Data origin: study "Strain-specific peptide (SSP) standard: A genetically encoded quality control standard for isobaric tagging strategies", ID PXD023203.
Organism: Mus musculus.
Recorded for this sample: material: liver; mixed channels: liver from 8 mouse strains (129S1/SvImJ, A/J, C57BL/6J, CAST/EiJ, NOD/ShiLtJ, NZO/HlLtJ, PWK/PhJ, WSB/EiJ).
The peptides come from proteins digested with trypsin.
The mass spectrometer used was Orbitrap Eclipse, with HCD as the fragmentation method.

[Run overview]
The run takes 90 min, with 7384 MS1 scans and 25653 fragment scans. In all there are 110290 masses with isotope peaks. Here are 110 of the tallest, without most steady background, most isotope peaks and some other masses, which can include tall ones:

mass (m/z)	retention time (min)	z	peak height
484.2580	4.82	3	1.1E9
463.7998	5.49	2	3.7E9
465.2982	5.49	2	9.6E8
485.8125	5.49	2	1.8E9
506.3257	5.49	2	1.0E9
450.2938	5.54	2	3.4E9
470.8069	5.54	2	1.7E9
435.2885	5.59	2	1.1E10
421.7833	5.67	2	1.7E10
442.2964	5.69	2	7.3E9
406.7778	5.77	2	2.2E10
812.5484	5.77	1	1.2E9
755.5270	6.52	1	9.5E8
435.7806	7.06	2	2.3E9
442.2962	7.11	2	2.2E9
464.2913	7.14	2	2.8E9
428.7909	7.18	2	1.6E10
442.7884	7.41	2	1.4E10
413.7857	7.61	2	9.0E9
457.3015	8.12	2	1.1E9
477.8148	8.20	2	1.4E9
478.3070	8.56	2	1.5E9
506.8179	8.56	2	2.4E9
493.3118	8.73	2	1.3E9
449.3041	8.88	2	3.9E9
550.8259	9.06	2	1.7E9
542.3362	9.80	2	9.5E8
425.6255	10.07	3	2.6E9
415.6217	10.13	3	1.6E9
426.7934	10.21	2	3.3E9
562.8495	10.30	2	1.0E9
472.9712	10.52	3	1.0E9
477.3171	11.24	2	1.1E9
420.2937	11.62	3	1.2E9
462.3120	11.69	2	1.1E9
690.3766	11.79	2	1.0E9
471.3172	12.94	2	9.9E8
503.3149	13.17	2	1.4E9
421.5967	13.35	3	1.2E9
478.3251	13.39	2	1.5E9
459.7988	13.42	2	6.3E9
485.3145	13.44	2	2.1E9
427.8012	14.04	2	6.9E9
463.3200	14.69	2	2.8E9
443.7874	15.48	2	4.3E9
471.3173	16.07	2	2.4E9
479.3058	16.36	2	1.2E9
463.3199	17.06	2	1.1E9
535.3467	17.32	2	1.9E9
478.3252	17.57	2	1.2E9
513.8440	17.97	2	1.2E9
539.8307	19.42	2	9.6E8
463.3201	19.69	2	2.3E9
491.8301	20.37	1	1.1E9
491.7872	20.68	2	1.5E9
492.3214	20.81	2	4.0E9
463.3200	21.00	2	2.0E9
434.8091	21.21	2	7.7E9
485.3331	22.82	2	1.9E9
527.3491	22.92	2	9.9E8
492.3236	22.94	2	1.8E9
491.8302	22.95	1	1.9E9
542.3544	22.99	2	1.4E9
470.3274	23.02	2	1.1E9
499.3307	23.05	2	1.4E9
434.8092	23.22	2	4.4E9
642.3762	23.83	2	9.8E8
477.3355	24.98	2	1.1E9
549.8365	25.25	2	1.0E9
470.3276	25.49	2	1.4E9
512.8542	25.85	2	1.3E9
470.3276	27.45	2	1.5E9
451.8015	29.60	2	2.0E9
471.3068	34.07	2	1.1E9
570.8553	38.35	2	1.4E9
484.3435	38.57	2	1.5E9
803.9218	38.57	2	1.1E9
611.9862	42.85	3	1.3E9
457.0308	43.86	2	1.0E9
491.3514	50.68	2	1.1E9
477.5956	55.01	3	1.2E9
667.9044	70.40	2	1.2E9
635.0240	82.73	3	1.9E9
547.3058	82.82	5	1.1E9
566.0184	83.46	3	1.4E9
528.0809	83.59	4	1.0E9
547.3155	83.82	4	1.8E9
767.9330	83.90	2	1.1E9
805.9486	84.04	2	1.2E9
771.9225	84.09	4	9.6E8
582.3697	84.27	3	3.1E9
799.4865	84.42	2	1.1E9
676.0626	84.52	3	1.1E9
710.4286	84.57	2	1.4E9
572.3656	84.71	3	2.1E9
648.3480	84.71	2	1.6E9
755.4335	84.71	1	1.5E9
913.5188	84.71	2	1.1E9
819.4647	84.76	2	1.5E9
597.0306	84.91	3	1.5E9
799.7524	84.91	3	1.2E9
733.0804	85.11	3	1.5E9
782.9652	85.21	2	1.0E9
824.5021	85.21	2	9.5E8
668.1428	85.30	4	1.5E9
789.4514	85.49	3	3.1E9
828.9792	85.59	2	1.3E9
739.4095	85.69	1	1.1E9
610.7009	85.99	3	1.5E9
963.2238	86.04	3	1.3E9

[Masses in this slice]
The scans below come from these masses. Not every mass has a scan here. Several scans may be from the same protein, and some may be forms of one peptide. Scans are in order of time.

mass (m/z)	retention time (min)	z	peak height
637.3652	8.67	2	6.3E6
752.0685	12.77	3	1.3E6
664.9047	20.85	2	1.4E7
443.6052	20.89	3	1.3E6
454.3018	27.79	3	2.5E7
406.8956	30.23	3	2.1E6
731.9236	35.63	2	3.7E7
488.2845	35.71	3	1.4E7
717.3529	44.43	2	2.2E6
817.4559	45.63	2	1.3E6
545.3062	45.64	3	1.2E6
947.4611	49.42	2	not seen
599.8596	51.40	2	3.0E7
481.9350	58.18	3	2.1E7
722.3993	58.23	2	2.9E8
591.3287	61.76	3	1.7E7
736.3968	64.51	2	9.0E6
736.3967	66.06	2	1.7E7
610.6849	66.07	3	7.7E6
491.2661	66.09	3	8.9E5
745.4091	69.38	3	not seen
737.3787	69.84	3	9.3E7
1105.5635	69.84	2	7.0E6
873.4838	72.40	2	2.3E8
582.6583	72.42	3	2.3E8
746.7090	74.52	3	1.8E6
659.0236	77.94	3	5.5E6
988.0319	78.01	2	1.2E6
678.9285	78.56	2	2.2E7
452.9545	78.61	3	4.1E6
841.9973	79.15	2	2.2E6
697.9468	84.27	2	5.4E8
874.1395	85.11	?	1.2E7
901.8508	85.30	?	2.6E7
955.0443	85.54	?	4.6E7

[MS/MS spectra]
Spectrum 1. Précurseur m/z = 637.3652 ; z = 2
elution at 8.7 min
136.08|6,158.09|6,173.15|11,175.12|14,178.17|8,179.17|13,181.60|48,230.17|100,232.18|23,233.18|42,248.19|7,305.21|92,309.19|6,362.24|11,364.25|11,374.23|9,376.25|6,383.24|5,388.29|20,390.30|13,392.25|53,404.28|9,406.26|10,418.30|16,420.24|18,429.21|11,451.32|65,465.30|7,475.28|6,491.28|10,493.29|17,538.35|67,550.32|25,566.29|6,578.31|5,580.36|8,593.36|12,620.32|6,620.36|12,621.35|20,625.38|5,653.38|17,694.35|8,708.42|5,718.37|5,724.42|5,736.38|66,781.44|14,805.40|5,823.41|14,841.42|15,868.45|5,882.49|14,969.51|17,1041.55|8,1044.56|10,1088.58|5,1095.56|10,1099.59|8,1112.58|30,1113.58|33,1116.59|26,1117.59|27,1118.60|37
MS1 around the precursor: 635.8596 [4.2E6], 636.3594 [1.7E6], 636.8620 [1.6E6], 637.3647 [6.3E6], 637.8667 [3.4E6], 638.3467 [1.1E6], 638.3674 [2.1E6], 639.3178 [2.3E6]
Identified fragments: y1 +K[TMTpro] at 451.32; y2 +S at 538.35; y3 +D at 653.38; y4 +A at 724.42; y5 +G at 781.44; y6 +T at 882.49; b1 +[TMTpro]-S at 392.25; b2 +T at 493.29; b3 +G at 550.32; b4 +A at 621.35; b5 +D at 736.38; b6 +S at 823.41; b2-18 at 475.28; b5-18 at 718.37; b6-18 at 805.40; a1 at 364.25; a2 at 465.30; a4 at 593.36; cleaved tag at 305.21
Best hit: [TMTpro]-STGADSK[TMTpro]
ID confidence: very high
Also possible: none
From: BOS complex subunit NOMO1 (Nomo1, Q6GQT9)

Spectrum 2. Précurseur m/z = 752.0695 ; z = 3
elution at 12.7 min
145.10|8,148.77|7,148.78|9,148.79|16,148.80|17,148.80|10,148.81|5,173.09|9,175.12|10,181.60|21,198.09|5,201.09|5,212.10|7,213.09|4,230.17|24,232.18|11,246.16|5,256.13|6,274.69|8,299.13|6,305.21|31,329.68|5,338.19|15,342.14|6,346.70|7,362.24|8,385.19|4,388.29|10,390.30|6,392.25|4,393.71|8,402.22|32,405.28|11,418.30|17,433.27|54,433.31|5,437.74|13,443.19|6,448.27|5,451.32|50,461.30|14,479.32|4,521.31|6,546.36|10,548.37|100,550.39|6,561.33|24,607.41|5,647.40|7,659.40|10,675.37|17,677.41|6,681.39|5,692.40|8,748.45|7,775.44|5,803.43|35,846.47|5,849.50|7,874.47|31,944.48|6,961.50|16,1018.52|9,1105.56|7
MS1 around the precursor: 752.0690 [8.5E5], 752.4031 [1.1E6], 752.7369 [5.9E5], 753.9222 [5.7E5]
Identified fragments: y1 +K[TMTpro] at 451.32; y2 +P at 548.37; y2(2+) at 274.69; y3 +E at 677.41; y4 +A at 748.45; y5 +T at 849.50; b1 +[TMTpro]-Q at 433.27; b2 +Q at 561.33; b3 +N at 675.37; b4 +Q at 803.43; b5 +A at 874.47; b6 +S at 961.50; b7 +G at 1018.52; b8 +S at 1105.56; y1-18 at 433.31; y3-18 at 659.40; b6-17 at 944.48; a1 at 405.28; a4 at 775.44; a5 at 846.47; int. TA-28 at 145.10; int. TA at 173.09; int. AE at 201.09; cleaved tag at 305.21
Best hit: [TMTpro]-QQNQASGSQTATAEPK[TMTpro]
ID confidence: very high
Also possible: none
From: a variant or close relative of ATP-binding cassette sub-family C member 3 (Abcc3, B2RX12)

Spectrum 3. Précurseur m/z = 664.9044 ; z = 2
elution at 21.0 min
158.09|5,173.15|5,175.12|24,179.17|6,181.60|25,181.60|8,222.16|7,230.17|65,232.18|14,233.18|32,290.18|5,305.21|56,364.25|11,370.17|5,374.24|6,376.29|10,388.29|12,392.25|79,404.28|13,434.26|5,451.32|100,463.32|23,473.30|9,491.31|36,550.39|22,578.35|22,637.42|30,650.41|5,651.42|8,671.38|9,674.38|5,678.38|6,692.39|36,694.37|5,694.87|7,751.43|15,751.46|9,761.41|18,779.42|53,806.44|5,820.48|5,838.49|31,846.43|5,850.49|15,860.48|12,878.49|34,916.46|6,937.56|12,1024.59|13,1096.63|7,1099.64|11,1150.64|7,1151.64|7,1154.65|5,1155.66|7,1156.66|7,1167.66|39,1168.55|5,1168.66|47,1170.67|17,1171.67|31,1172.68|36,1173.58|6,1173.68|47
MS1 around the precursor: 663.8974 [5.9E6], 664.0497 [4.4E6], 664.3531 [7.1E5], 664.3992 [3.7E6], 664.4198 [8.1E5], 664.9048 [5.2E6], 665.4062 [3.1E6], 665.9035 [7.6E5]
Identified fragments: y1 +K[TMTpro] at 451.32; y2 +V at 550.39; y3 +S at 637.42; y4 +N at 751.46; y5 +S at 838.49; y6 +V at 937.56; b1 +[TMTpro]-S at 392.25; b2 +V at 491.31; b3 +S at 578.35; b4 +N at 692.39; b5 +S at 779.42; b6 +V at 878.49; y5-18 at 820.48; b2-18 at 473.30; b4-18 at 674.38; b5-18 at 761.41; b6-18 at 860.48; a1 at 364.25; a2 at 463.32; a5 at 751.43; a6 at 850.49; cleaved tag at 305.21
Best hit: [TMTpro]-SVSNSVK[TMTpro]
ID confidence: very high
Also possible: none
From: Cathepsin B (Ctsb, P10605)

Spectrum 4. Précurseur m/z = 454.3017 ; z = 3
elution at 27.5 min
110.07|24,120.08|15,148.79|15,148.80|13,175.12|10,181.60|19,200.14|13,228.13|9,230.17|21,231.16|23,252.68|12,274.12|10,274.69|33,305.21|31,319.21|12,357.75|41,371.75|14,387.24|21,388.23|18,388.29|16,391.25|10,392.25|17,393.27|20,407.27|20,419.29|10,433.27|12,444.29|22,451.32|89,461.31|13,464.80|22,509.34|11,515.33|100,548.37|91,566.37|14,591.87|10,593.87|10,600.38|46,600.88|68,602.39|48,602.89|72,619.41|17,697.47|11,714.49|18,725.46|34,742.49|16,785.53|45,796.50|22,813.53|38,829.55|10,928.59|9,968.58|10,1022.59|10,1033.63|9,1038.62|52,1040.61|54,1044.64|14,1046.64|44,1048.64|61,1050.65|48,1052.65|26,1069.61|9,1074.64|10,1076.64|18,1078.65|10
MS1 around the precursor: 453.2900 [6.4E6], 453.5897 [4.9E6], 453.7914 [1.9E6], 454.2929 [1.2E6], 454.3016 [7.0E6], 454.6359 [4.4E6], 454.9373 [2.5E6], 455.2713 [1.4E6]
Identified fragments: y1 +K[TMTpro] at 451.32; y2 +P at 548.37; y2(2+) at 274.69; y3 +A at 619.41; y5 +PL at 829.55; b1 +[TMTpro]-R at 461.31; b1(2+) at 231.16; b4 +APL at 742.49; b4(2+) at 371.75; b5 +A at 813.53; b5(2+) at 407.27; y3-17 at 602.39; b2-17 at 515.33; b4-17 at 725.46; b5-17 at 796.50; a4 at 714.49; a5 at 785.53; cleaved tag at 305.21
Best hit: [TMTpro]-RAPLAPK[TMTpro]
ID confidence: very high
Also possible: none
From: Alpha-aminoadipic semialdehyde synthase, mitochondrial (Aass, Q99K67)

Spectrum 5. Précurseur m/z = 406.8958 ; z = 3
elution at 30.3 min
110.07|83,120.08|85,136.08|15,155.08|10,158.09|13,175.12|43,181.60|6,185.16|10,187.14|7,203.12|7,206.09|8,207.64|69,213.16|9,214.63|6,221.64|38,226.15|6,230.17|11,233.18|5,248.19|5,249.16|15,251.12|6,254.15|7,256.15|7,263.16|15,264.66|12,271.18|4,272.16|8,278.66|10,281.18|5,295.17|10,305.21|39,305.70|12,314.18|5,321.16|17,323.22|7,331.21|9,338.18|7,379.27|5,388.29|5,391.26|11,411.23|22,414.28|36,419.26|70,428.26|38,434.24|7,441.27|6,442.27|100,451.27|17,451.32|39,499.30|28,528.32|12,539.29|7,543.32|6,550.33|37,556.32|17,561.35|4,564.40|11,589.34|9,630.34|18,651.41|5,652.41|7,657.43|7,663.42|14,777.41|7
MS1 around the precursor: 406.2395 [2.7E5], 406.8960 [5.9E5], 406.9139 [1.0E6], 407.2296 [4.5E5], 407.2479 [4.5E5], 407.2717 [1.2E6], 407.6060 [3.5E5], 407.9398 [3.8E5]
Identified fragments: y1 +R at 175.12; y3 +GV at 331.21; y4 +P at 428.26; y4(2+) at 214.63; y5 +A at 499.30; y6 +M at 630.34; y7 +F at 777.41; b1 +[TMTpro]-H at 442.27; b1(2+) at 221.64; b2 +F at 589.34; b2(2+) at 295.17; y1-17 at 158.09; y3-17 at 314.18; y4-17 at 411.23; a1 at 414.28; a2 at 561.35; int. PG at 155.08; int. PGV at 254.15; Imm-H at 110.07; Imm-F at 120.08; cleaved tag at 305.21
Best hit: [TMTpro]-HFMAPGVR
ID confidence: very high
Also possible: none
From: Acyl-coenzyme A thioesterase 3 (Acot3, Q9QYR7) (or a close relative)

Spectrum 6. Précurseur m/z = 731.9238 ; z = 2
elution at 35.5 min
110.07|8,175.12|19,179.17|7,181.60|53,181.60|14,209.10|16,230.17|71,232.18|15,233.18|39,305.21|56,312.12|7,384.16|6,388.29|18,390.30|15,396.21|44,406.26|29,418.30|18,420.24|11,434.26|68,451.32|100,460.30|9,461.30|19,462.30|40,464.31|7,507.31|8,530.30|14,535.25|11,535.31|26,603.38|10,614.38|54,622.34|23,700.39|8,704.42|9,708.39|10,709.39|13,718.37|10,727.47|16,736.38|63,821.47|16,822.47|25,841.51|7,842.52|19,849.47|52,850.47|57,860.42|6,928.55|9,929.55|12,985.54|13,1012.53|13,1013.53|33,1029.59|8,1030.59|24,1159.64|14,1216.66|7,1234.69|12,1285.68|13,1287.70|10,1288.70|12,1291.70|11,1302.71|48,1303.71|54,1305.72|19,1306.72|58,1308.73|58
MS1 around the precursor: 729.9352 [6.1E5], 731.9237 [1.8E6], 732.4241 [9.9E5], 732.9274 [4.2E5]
Identified fragments: y1 +K[TMTpro] at 451.32; y2 +Y at 614.38; y3 +L at 727.47; y4 +N at 841.51; y5 +S at 928.55; y6 +T at 1029.59; b1 +[TMTpro]-E at 434.26; b2 +T at 535.31; b3 +S at 622.34; b4 +N at 736.38; b5 +L at 849.47; b6 +Y at 1012.53; b4-18 at 718.37; a1 at 406.26; a2 at 507.31; a4 at 708.39; a5 at 821.47; cleaved tag at 305.21
Best hit: [TMTpro]-ETSNLYK[TMTpro]
ID confidence: very high
Also possible: none
From: Protein NipSnap homolog 1 (Nipsnap1, O55125)

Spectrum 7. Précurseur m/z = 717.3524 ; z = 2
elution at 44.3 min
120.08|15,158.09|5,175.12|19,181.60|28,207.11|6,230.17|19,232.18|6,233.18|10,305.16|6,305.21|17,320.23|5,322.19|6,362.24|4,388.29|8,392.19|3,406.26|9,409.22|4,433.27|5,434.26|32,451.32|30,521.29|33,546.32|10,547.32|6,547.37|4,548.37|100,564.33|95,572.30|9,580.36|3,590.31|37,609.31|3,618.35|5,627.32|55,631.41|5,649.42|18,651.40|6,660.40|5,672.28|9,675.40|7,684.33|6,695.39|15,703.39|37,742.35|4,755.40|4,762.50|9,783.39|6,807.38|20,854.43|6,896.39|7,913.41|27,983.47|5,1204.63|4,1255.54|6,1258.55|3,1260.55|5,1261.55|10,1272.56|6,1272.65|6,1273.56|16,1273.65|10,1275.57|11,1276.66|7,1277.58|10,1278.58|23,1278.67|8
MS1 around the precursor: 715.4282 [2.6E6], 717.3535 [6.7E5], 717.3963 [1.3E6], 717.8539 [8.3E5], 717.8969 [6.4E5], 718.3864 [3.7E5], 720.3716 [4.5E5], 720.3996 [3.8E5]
Identified fragments: y1 +R at 175.12; y2 +F at 322.19; y3 +S at 409.22; y5 +FA at 627.32; y6 +D at 742.35; y8 +NG at 913.41; b1 +[TMTpro]-T at 406.26; b2 +D at 521.29; b5 +NGD at 807.38; y1-17 at 158.09; y2-17 at 305.16; y3-17 at 392.19; y5-18 at 609.31; y8-17 at 896.39; Imm-F at 120.08; cleaved tag at 305.21
Best hit: [TMTpro]-TDNGDFASFR
ID confidence: very high
Also possible: none
From: Histidine-rich glycoprotein (Hrg, Q9ESB3)

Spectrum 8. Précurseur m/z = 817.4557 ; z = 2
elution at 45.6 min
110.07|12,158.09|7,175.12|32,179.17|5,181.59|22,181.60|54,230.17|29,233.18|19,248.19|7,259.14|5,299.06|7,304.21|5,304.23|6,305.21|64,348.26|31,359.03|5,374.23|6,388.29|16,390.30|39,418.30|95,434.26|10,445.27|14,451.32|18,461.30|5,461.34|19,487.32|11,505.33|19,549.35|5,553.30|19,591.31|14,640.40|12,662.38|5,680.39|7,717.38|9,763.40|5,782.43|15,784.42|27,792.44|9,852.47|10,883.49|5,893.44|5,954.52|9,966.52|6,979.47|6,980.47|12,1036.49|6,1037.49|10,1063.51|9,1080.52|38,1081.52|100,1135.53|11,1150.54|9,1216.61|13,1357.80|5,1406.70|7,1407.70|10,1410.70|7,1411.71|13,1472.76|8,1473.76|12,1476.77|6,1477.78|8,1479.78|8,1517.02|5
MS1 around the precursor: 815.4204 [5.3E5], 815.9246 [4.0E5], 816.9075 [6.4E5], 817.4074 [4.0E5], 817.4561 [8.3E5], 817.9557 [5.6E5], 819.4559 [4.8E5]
Identified fragments: y1 +K[TMTpro] at 451.32; y3 +S[Formyl]N at 680.39; y5 +TA at 852.47; y6 +N at 966.52; y8 +SY at 1216.61; b1 +[TMTpro]-L at 418.30; b2 +S at 505.33; b4 +YN at 782.43; b5 +T at 883.49; b6 +A at 954.52; y3-18 at 662.38; b2-18 at 487.32; a1 at 390.30; a3 at 640.40; cleaved tag at 305.21
Best hit: [TMTpro]-LSYNTAS[Formyl]NK[TMTpro]
ID confidence: high
Also possible: none
From: Large ribosomal subunit protein eL34 (Rpl34, Q9D1R9)

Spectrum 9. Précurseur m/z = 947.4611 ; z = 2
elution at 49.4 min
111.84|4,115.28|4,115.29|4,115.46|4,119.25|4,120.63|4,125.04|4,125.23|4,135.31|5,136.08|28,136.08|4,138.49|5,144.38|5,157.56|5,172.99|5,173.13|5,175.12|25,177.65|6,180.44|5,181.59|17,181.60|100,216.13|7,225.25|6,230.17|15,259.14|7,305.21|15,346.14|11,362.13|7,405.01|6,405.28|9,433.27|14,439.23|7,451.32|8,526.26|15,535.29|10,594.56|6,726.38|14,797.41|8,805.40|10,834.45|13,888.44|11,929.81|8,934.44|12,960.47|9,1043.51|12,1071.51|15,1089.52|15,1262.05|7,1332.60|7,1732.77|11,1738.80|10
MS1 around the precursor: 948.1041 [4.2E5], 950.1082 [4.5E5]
Identified fragments: y1 +R at 175.12; y3 +YT at 439.23; y4 +S at 526.26; y6 +LS at 726.38; y7 +A at 797.41; y8 +Y at 960.47; y9 +T[Formyl] at 1089.52; y11 +QD at 1332.60; b1 +[TMTpro]-Q at 433.27; b4 +EQD at 805.40; b5 +T[Formyl] at 934.44; y2-17 at 259.14; y9-18 at 1071.51; a1 at 405.28; Imm-Y at 136.08; cleaved tag at 305.21
Best hit: [TMTpro]-QEQDT[Formyl]YALSSYTR
ID confidence: high
Also possible: none
From: Acetyl-CoA acetyltransferase, mitochondrial (Acat1, Q8QZT1)

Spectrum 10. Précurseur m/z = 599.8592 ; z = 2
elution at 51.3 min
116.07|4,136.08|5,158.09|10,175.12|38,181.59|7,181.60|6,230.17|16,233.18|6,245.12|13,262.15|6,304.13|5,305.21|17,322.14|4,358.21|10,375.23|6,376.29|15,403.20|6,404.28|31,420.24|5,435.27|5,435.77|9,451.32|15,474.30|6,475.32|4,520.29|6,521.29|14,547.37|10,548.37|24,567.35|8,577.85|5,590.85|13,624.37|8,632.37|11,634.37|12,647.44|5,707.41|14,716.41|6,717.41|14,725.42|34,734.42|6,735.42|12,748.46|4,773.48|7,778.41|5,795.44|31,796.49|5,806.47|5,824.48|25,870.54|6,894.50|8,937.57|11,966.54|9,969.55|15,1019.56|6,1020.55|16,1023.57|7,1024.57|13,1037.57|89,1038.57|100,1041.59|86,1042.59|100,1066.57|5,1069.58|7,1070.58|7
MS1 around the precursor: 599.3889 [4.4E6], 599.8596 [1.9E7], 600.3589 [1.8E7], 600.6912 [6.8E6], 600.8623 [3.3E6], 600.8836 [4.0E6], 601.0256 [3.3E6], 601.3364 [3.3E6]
Identified fragments: y1 +R at 175.12; y2 +S at 262.15; y3 +L at 375.23; y4 +V at 474.30; y6 +GT at 632.37; y7 +Y at 795.44; b1 +[TMTpro]-V at 404.28; b2 +Y at 567.35; b3 +G at 624.37; b4 +T at 725.42; b5 +V at 824.48; b6 +L at 937.57; y1-17 at 158.09; y2-17 at 245.12; y3-17 at 358.21; y7-17 at 778.41; b4-18 at 707.41; b5-18 at 806.47; a1 at 376.29; a5 at 796.49; precursor-18(2+) at 590.85; int. YGT-18 at 304.13; int. YGT at 322.14; Imm-Y at 136.08; cleaved tag at 305.21
Best hit: [TMTpro]-VYGTVLSR
ID confidence: very high
Also possible: none
From: Alpha-aminoadipic semialdehyde synthase, mitochondrial (Aass, Q99K67)

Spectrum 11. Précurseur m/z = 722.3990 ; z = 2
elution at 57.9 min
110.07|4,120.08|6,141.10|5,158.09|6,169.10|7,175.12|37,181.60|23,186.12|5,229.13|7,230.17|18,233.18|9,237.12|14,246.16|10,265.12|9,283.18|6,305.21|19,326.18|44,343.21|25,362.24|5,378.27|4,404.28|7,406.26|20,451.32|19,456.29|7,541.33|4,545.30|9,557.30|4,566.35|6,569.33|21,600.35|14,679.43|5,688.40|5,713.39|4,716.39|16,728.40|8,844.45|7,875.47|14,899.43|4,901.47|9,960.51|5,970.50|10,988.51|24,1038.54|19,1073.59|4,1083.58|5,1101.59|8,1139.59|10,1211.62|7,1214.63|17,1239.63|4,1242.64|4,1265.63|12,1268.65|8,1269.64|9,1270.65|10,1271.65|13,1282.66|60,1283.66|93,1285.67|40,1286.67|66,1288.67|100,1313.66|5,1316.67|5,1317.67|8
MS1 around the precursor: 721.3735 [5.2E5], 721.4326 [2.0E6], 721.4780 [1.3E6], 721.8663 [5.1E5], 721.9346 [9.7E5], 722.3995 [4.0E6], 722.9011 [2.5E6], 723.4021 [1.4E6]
Identified fragments: y1 +R at 175.12; y2 +A at 246.16; y3 +P at 343.21; y4 +L at 456.29; y6 +GS at 600.35; y7 +Q at 728.40; y8 +F at 875.47; y9 +Y at 1038.54; b1 +[TMTpro]-T at 406.26; b2 +Y at 569.33; b3 +F at 716.39; b4 +Q at 844.45; b5 +G at 901.47; b6 +S at 988.51; b7 +L at 1101.59; y1-17 at 158.09; y2-17 at 229.13; y3-17 at 326.18; b6-18 at 970.50; b7-18 at 1083.58; a1 at 378.27; a2 at 541.33; a3 at 688.40; a6 at 960.51; a7 at 1073.59; precursor-18(2+) at 713.39; Imm-F at 120.08; cleaved tag at 305.21
Best hit: [TMTpro]-TYFQGSLPAR
ID confidence: very high
Also possible: none
From: 2-iminobutanoate/2-iminopropanoate deaminase (Rida, P52760)

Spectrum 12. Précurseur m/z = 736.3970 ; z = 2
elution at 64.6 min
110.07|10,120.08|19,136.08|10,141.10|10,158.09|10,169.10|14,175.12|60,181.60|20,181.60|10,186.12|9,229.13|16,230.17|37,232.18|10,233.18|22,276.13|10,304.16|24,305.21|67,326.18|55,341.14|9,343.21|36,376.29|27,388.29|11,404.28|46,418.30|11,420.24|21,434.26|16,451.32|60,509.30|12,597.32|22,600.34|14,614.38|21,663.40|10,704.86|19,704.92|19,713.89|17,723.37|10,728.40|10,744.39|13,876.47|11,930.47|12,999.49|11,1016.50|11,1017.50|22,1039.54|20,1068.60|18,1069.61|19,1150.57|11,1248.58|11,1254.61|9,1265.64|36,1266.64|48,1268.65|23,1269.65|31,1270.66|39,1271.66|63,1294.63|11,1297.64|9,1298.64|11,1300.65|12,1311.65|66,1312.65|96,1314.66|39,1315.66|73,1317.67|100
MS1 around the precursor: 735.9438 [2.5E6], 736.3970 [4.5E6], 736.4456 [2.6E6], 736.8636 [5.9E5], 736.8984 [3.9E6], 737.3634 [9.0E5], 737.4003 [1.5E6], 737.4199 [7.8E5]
Compared with scan 11, this peptide measures about 28.00 Da heavier. Shared peaks include that scan's y1, y3, y6 and y7. Shifted by that mass: scan 11's b1 to 434.26, b2 to 597.32, b3 to 744.39, b6 to 1016.50.
Identified fragments: y1 +R at 175.12; y3 +PA at 343.21; y6 +GSL at 600.34; y7 +Q at 728.40; b1 +[TMTpro]-T[Formyl] at 434.26; b2 +Y at 597.32; b3 +F at 744.39; b6 +QGS at 1016.50; y1-17 at 158.09; y2-17 at 229.13; y3-17 at 326.18; Imm-F at 120.08; Imm-Y at 136.08; cleaved tag at 305.21
Best hit: [TMTpro]-T[Formyl]YFQGSLPAR
ID confidence: high
Also possible: none
From: 2-iminobutanoate/2-iminopropanoate deaminase (Rida, P52760)

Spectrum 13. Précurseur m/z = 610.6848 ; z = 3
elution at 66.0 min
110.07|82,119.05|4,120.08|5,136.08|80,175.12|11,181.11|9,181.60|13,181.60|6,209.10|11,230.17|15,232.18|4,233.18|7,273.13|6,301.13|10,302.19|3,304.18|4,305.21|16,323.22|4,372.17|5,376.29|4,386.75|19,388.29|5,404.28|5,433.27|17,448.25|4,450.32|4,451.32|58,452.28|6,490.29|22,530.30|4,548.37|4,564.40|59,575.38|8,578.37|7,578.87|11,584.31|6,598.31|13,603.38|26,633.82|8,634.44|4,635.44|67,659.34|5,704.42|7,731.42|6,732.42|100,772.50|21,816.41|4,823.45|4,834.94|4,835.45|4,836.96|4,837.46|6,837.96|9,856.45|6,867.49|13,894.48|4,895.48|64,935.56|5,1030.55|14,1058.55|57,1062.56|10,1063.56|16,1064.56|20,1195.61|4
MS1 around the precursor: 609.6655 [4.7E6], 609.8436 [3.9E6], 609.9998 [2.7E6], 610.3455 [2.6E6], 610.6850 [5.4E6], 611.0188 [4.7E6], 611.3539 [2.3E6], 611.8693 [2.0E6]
Identified fragments: y1 +K[TMTpro] at 451.32; y2 +L at 564.40; y3 +A at 635.44; y4 +H at 772.50; y4(2+) at 386.75; y5 +Y at 935.56; b1 +[TMTpro]-Q at 433.27; b2 +G at 490.29; b3 +L at 603.38; b4 +E at 732.42; b5 +Y at 895.48; b6 +Y at 1058.55; b7 +H at 1195.61; b7(2+) at 598.31; b8(2+) +A at 633.82; a3 at 575.38; a4 at 704.42; a5 at 867.49; a6 at 1030.55; int. HA-28 at 181.11; int. HA at 209.10; int. YH-28 at 273.13; int. YH at 301.13; int. YHA at 372.17; Imm-H at 110.07; Imm-Y at 136.08; cleaved tag at 305.21
Best hit: [TMTpro]-QGLEYYHALK[TMTpro]
ID confidence: very high
Also possible: none
From: Acylamino-acid-releasing enzyme (Apeh, Q8R146)

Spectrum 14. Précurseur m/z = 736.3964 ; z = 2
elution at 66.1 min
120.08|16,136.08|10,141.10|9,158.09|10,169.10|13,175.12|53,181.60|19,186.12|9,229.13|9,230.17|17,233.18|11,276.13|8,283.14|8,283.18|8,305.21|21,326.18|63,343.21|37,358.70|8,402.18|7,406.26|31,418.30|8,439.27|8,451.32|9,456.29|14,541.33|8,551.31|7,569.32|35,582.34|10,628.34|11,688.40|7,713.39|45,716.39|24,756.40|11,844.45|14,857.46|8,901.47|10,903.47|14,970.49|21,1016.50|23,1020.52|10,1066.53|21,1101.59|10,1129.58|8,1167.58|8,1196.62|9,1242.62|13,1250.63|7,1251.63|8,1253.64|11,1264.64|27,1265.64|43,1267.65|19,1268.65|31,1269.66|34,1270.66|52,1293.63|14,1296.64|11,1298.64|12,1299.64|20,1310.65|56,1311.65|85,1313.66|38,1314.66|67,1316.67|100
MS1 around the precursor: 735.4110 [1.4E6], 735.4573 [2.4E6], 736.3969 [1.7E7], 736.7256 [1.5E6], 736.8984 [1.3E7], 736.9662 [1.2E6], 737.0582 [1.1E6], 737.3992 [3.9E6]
Same precursor as scan 12, but 2 min later. A modification may sit on another residue here, which would move the fragments between the two sites. Recurring here: that scan's b6, y1 and y3.
Identified fragments: y1 +R at 175.12; y3 +PA at 343.21; y4 +L at 456.29; y6 +GS[Formyl] at 628.34; y7 +Q at 756.40; y8 +F at 903.47; y9 +Y at 1066.53; b1 +[TMTpro]-T at 406.26; b2 +Y at 569.32; b3 +F at 716.39; b4 +Q at 844.45; b5 +G at 901.47; b6 +S[Formyl] at 1016.50; b7 +L at 1129.58; y1-17 at 158.09; y2-17 at 229.13; y3-17 at 326.18; y4-17 at 439.27; b2-18 at 551.31; a2 at 541.33; a3 at 688.40; a7 at 1101.59; Imm-F at 120.08; Imm-Y at 136.08; cleaved tag at 305.21
Best hit: [TMTpro]-TYFQGS[Formyl]LPAR
ID confidence: high
Also possible: none
From: 2-iminobutanoate/2-iminopropanoate deaminase (Rida, P52760)

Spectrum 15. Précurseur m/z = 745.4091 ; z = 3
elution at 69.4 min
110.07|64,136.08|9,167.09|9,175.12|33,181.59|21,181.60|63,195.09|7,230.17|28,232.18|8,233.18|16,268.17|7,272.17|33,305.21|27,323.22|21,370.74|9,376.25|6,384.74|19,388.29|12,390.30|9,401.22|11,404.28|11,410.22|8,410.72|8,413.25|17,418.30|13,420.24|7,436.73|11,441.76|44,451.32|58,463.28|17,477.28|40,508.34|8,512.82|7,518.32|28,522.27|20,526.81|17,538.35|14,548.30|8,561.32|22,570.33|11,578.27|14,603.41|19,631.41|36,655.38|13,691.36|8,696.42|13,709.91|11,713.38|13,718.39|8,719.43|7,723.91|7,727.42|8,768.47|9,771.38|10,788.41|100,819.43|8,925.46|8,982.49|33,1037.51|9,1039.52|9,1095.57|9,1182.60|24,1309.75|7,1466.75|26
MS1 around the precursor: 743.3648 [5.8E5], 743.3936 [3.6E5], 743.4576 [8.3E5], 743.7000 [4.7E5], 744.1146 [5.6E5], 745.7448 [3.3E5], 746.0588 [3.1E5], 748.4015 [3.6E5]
Identified fragments: y1 +R at 175.12; y6 at 578.27; y7 +I at 691.36; y8 +P at 788.41; y9 +H at 925.46; y10 +G at 982.49; y11 +L at 1095.57; y12 +S at 1182.60; y16 at 1466.75; b1 +[TMTpro]-V at 404.28; b2 +N at 518.32; b3 +I at 631.41; b4 +H at 768.47; b4(2+) at 384.74; b5(2+) +G at 413.25; b6(2+) +G at 441.76; b7(2+) +A at 477.28; b8(2+) +V at 526.81; b9(2+) +S at 570.33; b11 +LG at 1309.75; b11(2+) at 655.38; b12(2+) +H at 723.91; y8-17 at 771.38; b9-18(2+) at 561.32; a3 at 603.41; int. HG-28 at 167.09; int. HG at 195.09; int. PIG at 268.17; Imm-H at 110.07; cleaved tag at 305.21
Best hit: [TMTpro]-VNIHGGAVSLGHPIGMSGAR
ID confidence: very high
Also possible: none
From: Acetyl-CoA acetyltransferase, mitochondrial (Acat1, Q8QZT1)

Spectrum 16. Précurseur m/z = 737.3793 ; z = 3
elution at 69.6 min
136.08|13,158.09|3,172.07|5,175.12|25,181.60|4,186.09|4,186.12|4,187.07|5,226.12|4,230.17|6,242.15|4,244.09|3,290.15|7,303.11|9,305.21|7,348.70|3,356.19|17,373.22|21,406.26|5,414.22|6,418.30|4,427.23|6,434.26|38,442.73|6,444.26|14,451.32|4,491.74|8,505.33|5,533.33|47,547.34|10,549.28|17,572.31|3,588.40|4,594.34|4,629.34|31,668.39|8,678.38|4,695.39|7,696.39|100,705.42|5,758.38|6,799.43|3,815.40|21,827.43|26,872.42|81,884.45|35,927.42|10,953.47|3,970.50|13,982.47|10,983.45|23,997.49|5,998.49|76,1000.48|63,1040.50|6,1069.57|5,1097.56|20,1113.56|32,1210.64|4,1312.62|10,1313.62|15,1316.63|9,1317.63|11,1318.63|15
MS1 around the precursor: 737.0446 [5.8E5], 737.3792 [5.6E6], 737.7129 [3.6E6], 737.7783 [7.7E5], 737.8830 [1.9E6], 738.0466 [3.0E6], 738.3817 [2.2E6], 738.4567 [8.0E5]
Identified fragments: y1 +R at 175.12; y3 +PT at 373.22; y4 +A at 444.26; y5 +Q at 572.31; y6 +G at 629.34; y7 +E at 758.38; y8 +G at 815.40; y9 +G at 872.42; y10 +Q at 1000.48; y11 +I at 1113.56; b1 +[TMTpro]-E at 434.26; b2 +V at 533.33; b3 +Y at 696.39; b4 +M at 827.43; b5 +G at 884.45; b6 +N at 998.49; b7 +V at 1097.56; b8 +I at 1210.64; y1-17 at 158.09; y3-17 at 356.19; y4-17 at 427.23; y10-18 at 982.47; y10-17 at 983.45; y10-18(2+) at 491.74; b3-18 at 678.38; a1 at 406.26; a2 at 505.33; a3 at 668.39; a4 at 799.43; a6 at 970.50; a7 at 1069.57; int. GN at 172.07; int. QG at 186.09; int. GE at 187.07; int. IQ at 242.15; int. GGE at 244.09; int. MGN at 303.11; Imm-Y at 136.08; cleaved tag at 305.21
Best hit: [TMTpro]-EVYMGNVIQGGEGQAPTR
ID confidence: very high
Also possible: none
From: Acetyl-CoA acetyltransferase, mitochondrial (Acat1, Q8QZT1)

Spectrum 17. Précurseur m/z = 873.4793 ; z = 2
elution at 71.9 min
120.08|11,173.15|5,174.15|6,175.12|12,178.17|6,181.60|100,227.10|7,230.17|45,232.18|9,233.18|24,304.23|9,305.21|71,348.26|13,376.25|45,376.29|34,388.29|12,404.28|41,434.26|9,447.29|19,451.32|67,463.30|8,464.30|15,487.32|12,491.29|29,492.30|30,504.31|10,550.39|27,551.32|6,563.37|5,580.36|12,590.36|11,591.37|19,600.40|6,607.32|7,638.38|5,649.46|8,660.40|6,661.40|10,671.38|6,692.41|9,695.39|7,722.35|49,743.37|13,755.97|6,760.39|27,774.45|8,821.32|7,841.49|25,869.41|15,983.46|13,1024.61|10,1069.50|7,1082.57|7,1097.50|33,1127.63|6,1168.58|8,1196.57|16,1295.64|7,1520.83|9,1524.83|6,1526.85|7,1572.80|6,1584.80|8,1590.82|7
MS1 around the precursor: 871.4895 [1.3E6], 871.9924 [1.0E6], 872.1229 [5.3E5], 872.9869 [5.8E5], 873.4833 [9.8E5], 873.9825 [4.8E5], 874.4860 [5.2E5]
Identified fragments: y1 +K[TMTpro] at 451.32; y2 +V at 550.39; y3 +V at 649.46; y6 +FNN at 1024.61; b1 +[TMTpro]-A at 376.25; b2 +A at 447.29; b3 +G at 504.31; b4 +C at 607.32; b5 +D at 722.35; b6 +F at 869.41; b7 +N at 983.46; b8 +N at 1097.50; b9 +V at 1196.57; b10 +V at 1295.64; a1 at 348.26; a8 at 1069.50; a9 at 1168.58; Imm-F at 120.08; cleaved tag at 305.21
Best hit: [TMTpro]-AAGCDFNNVVK[TMTpro]
ID confidence: very high
Also possible: none
From: 2-iminobutanoate/2-iminopropanoate deaminase (Rida, P52760)

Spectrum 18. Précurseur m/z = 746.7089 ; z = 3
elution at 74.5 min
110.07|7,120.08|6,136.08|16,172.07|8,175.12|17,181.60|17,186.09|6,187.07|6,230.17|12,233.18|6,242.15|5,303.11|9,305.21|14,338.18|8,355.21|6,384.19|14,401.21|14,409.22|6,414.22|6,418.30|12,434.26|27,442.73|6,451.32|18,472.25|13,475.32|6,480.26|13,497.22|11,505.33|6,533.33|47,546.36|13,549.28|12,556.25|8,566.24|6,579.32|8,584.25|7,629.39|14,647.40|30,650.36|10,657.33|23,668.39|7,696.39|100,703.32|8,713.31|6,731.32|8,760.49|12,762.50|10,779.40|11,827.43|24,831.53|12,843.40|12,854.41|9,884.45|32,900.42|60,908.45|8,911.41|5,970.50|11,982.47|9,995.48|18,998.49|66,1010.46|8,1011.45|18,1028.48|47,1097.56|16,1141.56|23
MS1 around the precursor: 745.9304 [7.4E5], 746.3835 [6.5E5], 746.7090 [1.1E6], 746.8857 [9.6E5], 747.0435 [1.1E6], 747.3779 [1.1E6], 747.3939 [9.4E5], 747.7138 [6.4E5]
Relative to scan 16, the neutral mass is about 27.99 Da heavier. Shared peaks include that scan's b1, b2, b3, b4, b5, b6, b7 and y1. Shifted by that mass: that scan's y3 to 401.21, y4 to 472.25, y6 to 657.33, y8 to 843.40, y9 to 900.42.
Identified fragments: y1 +R at 175.12; y3 +PT[Formyl] at 401.21; y4 +A at 472.25; y6 +GQ at 657.33; y8 +GE at 843.40; y9 +G at 900.42; y10 +Q at 1028.48; y11 +I at 1141.56; b1 +[TMTpro]-E at 434.26; b2 +V at 533.33; b3 +Y at 696.39; b4 +M at 827.43; b5 +G at 884.45; b6 +N at 998.49; b7 +V at 1097.56; y3-17 at 384.19; y10-18 at 1010.46; y10-17 at 1011.45; a2 at 505.33; a3 at 668.39; a6 at 970.50; int. GN at 172.07; int. QG at 186.09; int. GE at 187.07; int. IQ at 242.15; int. MGN at 303.11; Imm-Y at 136.08; cleaved tag at 305.21
Best hit: [TMTpro]-EVYMGNVIQGGEGQAPT[Formyl]R
ID confidence: high
Also possible: none
From: Acetyl-CoA acetyltransferase, mitochondrial (Acat1, Q8QZT1)

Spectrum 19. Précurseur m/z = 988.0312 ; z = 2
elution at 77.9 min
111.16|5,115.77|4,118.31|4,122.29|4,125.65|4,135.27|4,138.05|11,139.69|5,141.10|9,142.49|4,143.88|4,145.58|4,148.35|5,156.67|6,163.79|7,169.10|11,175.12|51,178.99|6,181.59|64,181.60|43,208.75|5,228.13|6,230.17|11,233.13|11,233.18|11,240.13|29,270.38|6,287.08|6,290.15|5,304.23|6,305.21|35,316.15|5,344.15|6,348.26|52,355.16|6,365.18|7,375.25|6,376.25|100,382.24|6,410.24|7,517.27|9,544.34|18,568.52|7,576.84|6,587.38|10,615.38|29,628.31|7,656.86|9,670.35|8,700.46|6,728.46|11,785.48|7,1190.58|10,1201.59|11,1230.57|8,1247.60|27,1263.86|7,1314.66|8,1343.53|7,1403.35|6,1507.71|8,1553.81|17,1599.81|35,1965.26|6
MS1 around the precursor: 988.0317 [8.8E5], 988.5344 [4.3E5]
Identified fragments: y1 +R at 175.12; y2 +D at 290.15; y4 +QV at 517.27; y10 at 1190.58; y11 +G at 1247.60; y15 at 1599.81; b1 +[TMTpro]-A at 376.25; b3 +PA at 544.34; b4 +A at 615.38; b5 +I at 728.46; b6 +G at 785.48; y6-17 at 670.35; y11-17 at 1230.57; a1 at 348.26; a4 at 587.38; a5 at 700.46; int. PA-28 at 141.10; int. PA at 169.10; int. VQ at 228.13; int. PAA at 240.13; int. PAAIG at 410.24; cleaved tag at 305.21
Best hit: [TMTpro]-APAAIGPYS[Formyl]QAVQVDR
ID confidence: high
Also possible: none
From: 2-iminobutanoate/2-iminopropanoate deaminase (Rida, P52760)

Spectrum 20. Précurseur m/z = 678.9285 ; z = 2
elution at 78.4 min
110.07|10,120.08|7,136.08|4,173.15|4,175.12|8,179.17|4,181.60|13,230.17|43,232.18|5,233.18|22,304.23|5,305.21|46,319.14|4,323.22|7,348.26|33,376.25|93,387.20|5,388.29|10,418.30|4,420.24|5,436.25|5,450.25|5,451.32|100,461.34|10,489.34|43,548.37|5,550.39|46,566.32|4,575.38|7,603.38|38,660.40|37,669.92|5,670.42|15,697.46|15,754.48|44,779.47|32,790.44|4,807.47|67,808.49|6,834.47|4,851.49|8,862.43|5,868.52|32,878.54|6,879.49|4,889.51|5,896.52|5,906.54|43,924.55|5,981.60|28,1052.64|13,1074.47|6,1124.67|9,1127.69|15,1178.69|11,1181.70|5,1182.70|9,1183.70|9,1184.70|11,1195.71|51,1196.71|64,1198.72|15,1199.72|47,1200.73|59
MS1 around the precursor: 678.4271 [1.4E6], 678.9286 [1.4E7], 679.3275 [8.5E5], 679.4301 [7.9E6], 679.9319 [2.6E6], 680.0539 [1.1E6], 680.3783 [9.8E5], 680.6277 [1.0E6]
Identified fragments: y1 +K[TMTpro] at 451.32; y2 +V at 550.39; y3 +F at 697.46; y4 +G at 754.48; y5 +N at 868.52; y6 +L at 981.60; b1 +[TMTpro]-A at 376.25; b2 +L at 489.34; b3 +N at 603.38; b4 +G at 660.40; b5 +F at 807.47; b6 +V at 906.54; y5-17 at 851.49; b5-17 at 790.44; b6-17 at 889.51; a1 at 348.26; a2 at 461.34; a3 at 575.38; a5 at 779.47; a6 at 878.54; precursor-18(2+) at 669.92; precursor-17(2+) at 670.42; int. NGF at 319.14; Imm-F at 120.08; cleaved tag at 305.21
Best hit: [TMTpro]-ALNGFVK[TMTpro]
ID confidence: very high
Also possible: none
From: Alpha-aminoadipic semialdehyde synthase, mitochondrial (Aass, Q99K67)

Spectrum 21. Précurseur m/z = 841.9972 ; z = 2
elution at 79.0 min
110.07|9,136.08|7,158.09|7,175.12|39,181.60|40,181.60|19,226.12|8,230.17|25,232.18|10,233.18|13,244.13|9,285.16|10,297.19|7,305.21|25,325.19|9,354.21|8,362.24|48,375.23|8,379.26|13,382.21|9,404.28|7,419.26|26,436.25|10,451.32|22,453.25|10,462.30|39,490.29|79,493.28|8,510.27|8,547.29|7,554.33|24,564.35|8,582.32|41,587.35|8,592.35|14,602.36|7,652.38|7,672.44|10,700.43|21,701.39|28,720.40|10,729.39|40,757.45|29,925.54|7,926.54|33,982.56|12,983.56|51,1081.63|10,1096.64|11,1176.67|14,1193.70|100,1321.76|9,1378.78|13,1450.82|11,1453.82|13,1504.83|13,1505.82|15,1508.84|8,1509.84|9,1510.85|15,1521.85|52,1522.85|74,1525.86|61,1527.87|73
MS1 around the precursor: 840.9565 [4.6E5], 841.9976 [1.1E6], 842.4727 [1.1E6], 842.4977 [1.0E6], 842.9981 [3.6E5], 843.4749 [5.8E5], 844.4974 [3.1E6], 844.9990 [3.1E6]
Identified fragments: y1 +R at 175.12; y3 +SL at 375.23; y5 +QV at 602.36; y9 at 926.54; y10 +G at 983.56; y11 +L at 1096.64; y12 +P at 1193.70; y13 +Q at 1321.76; b1 +[TMTpro]-G at 362.24; b2 +Q at 490.29; b3 +P at 587.35; b4 +L at 700.43; b5 +G at 757.45; b7 +PA at 925.54; b8 +G at 982.56; b9 +V at 1081.63; y1-17 at 158.09; y12-17 at 1176.67; y13-18(2+) at 652.38; b12-17 at 1378.78; a2 at 462.30; a4 at 672.44; int. GPA at 226.12; int. GVQ at 285.16; int. PAGV at 325.19; int. PLGPA at 436.25; int. PAGVQ at 453.25; int. PLGPAG at 493.28; cleaved tag at 305.21
Best hit: [TMTpro]-GQPLGPAGVQVSLR
ID confidence: very high
Also possible: none
From: BOS complex subunit NOMO1 (Nomo1, Q6GQT9)

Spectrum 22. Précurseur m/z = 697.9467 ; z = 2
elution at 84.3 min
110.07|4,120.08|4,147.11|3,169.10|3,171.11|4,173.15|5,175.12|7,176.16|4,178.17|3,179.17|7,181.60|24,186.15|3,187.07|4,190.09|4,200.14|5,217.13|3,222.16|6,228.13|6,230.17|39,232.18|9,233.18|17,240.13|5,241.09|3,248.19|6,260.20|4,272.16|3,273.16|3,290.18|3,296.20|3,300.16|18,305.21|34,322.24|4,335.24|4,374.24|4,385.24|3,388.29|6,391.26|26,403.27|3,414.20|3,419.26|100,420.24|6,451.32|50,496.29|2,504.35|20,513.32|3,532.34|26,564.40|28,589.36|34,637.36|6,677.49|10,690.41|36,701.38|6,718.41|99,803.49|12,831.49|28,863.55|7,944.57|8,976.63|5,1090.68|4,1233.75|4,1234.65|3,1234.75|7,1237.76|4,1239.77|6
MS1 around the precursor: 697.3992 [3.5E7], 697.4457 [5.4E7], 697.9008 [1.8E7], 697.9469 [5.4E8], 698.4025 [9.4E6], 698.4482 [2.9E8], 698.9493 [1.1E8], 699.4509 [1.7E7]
Identified fragments: y1 +K[TMTpro] at 451.32; y2 +L at 564.40; y3 +I at 677.49; y5 +GE at 863.55; y6 +L at 976.63; b1 +[TMTpro]-N at 419.26; b2 +L at 532.34; b3 +G at 589.36; b4 +E at 718.41; b5 +I at 831.49; b6 +L at 944.57; b4-17 at 701.38; a1 at 391.26; a2 at 504.35; a4 at 690.41; a5 at 803.49; int. LG at 171.11; int. GE at 187.07; int. LGE at 300.16; cleaved tag at 305.21
Best hit: [TMTpro]-NLGEILK[TMTpro]
ID confidence: very high
Also possible: none
From: 2-iminobutanoate/2-iminopropanoate deaminase (Rida, P52760) (or a close relative)

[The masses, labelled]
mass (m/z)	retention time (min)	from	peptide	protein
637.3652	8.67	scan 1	[TMTpro]-STGADSK[TMTpro]	Nomo1
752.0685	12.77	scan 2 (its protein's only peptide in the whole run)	[TMTpro]-QQNQASGSQTATAEPK[TMTpro]	a variant or close relative of Abcc3 (rests on one peptide)
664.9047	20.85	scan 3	[TMTpro]-SVSNSVK[TMTpro]	Ctsb
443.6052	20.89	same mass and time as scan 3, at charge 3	[TMTpro]-SVSNSVK[TMTpro]	Ctsb
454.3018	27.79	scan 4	[TMTpro]-RAPLAPK[TMTpro]	Aass
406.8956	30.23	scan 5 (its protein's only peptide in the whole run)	[TMTpro]-HFMAPGVR	Acot3 (or a close relative) (rests on one peptide)
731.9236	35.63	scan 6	[TMTpro]-ETSNLYK[TMTpro]	Nipsnap1
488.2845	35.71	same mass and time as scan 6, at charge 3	[TMTpro]-ETSNLYK[TMTpro]	Nipsnap1
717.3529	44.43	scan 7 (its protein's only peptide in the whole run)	[TMTpro]-TDNGDFASFR	Hrg (rests on one peptide)
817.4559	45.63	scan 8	[TMTpro]-LSYNTAS[Formyl]NK[TMTpro]	Rpl34
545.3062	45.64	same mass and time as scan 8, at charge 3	[TMTpro]-LSYNTAS[Formyl]NK[TMTpro]	Rpl34
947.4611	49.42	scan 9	[TMTpro]-QEQDT[Formyl]YALSSYTR	Acat1
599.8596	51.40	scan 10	[TMTpro]-VYGTVLSR	Aass
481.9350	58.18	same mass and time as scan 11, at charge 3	[TMTpro]-TYFQGSLPAR	Rida
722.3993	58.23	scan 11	[TMTpro]-TYFQGSLPAR	Rida
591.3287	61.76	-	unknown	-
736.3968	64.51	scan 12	[TMTpro]-T[Formyl]YFQGSLPAR	Rida
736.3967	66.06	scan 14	[TMTpro]-TYFQGS[Formyl]LPAR	Rida
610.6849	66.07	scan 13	[TMTpro]-QGLEYYHALK[TMTpro]	Apeh
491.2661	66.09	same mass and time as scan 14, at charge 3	[TMTpro]-TYFQGS[Formyl]LPAR	Rida
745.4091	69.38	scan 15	[TMTpro]-VNIHGGAVSLGHPIGMSGAR	Acat1
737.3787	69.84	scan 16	[TMTpro]-EVYMGNVIQGGEGQAPTR	Acat1
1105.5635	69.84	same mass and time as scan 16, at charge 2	[TMTpro]-EVYMGNVIQGGEGQAPTR	Acat1
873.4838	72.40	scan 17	[TMTpro]-AAGCDFNNVVK[TMTpro]	Rida
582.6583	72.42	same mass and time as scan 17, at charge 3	[TMTpro]-AAGCDFNNVVK[TMTpro]	Rida
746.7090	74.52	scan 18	[TMTpro]-EVYMGNVIQGGEGQAPT[Formyl]R	Acat1
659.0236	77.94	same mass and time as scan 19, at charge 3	[TMTpro]-APAAIGPYS[Formyl]QAVQVDR	Rida
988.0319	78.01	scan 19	[TMTpro]-APAAIGPYS[Formyl]QAVQVDR	Rida
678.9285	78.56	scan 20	[TMTpro]-ALNGFVK[TMTpro]	Aass
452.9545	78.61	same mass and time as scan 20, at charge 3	[TMTpro]-ALNGFVK[TMTpro]	Aass
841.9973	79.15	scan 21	[TMTpro]-GQPLGPAGVQVSLR	Nomo1
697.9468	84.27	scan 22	[TMTpro]-NLGEILK[TMTpro]	Rida (or a close relative)
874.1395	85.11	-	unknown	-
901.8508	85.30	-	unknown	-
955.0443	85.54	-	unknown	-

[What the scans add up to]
- Scans 1 and 21: 2 peptides of BOS complex subunit NOMO1 (Nomo1, Q6GQT9). These scans cover residues 131-151 of its 1214 residues.
- Scans 4, 10 and 20: 3 peptides of Alpha-aminoadipic semialdehyde synthase, mitochondrial (Aass, Q99K67). These scans cover residues 39-45, 260-267 and 733-739 of its 926 residues.
- Scans 9, 15, 16 and 18: 3 peptides of Acetyl-CoA acetyltransferase, mitochondrial (Acat1, Q8QZT1). These scans cover residues 85-102, 206-218 and 371-390 of its 424 residues.
- Scans 11, 12, 14, 17, 19 and 22: 4 peptides of 2-iminobutanoate/2-iminopropanoate deaminase (Rida, P52760). These scans cover residues 14-29, 61-78 and 98-107 of its 135 residues. 1 of the peptides could also come from a close relative.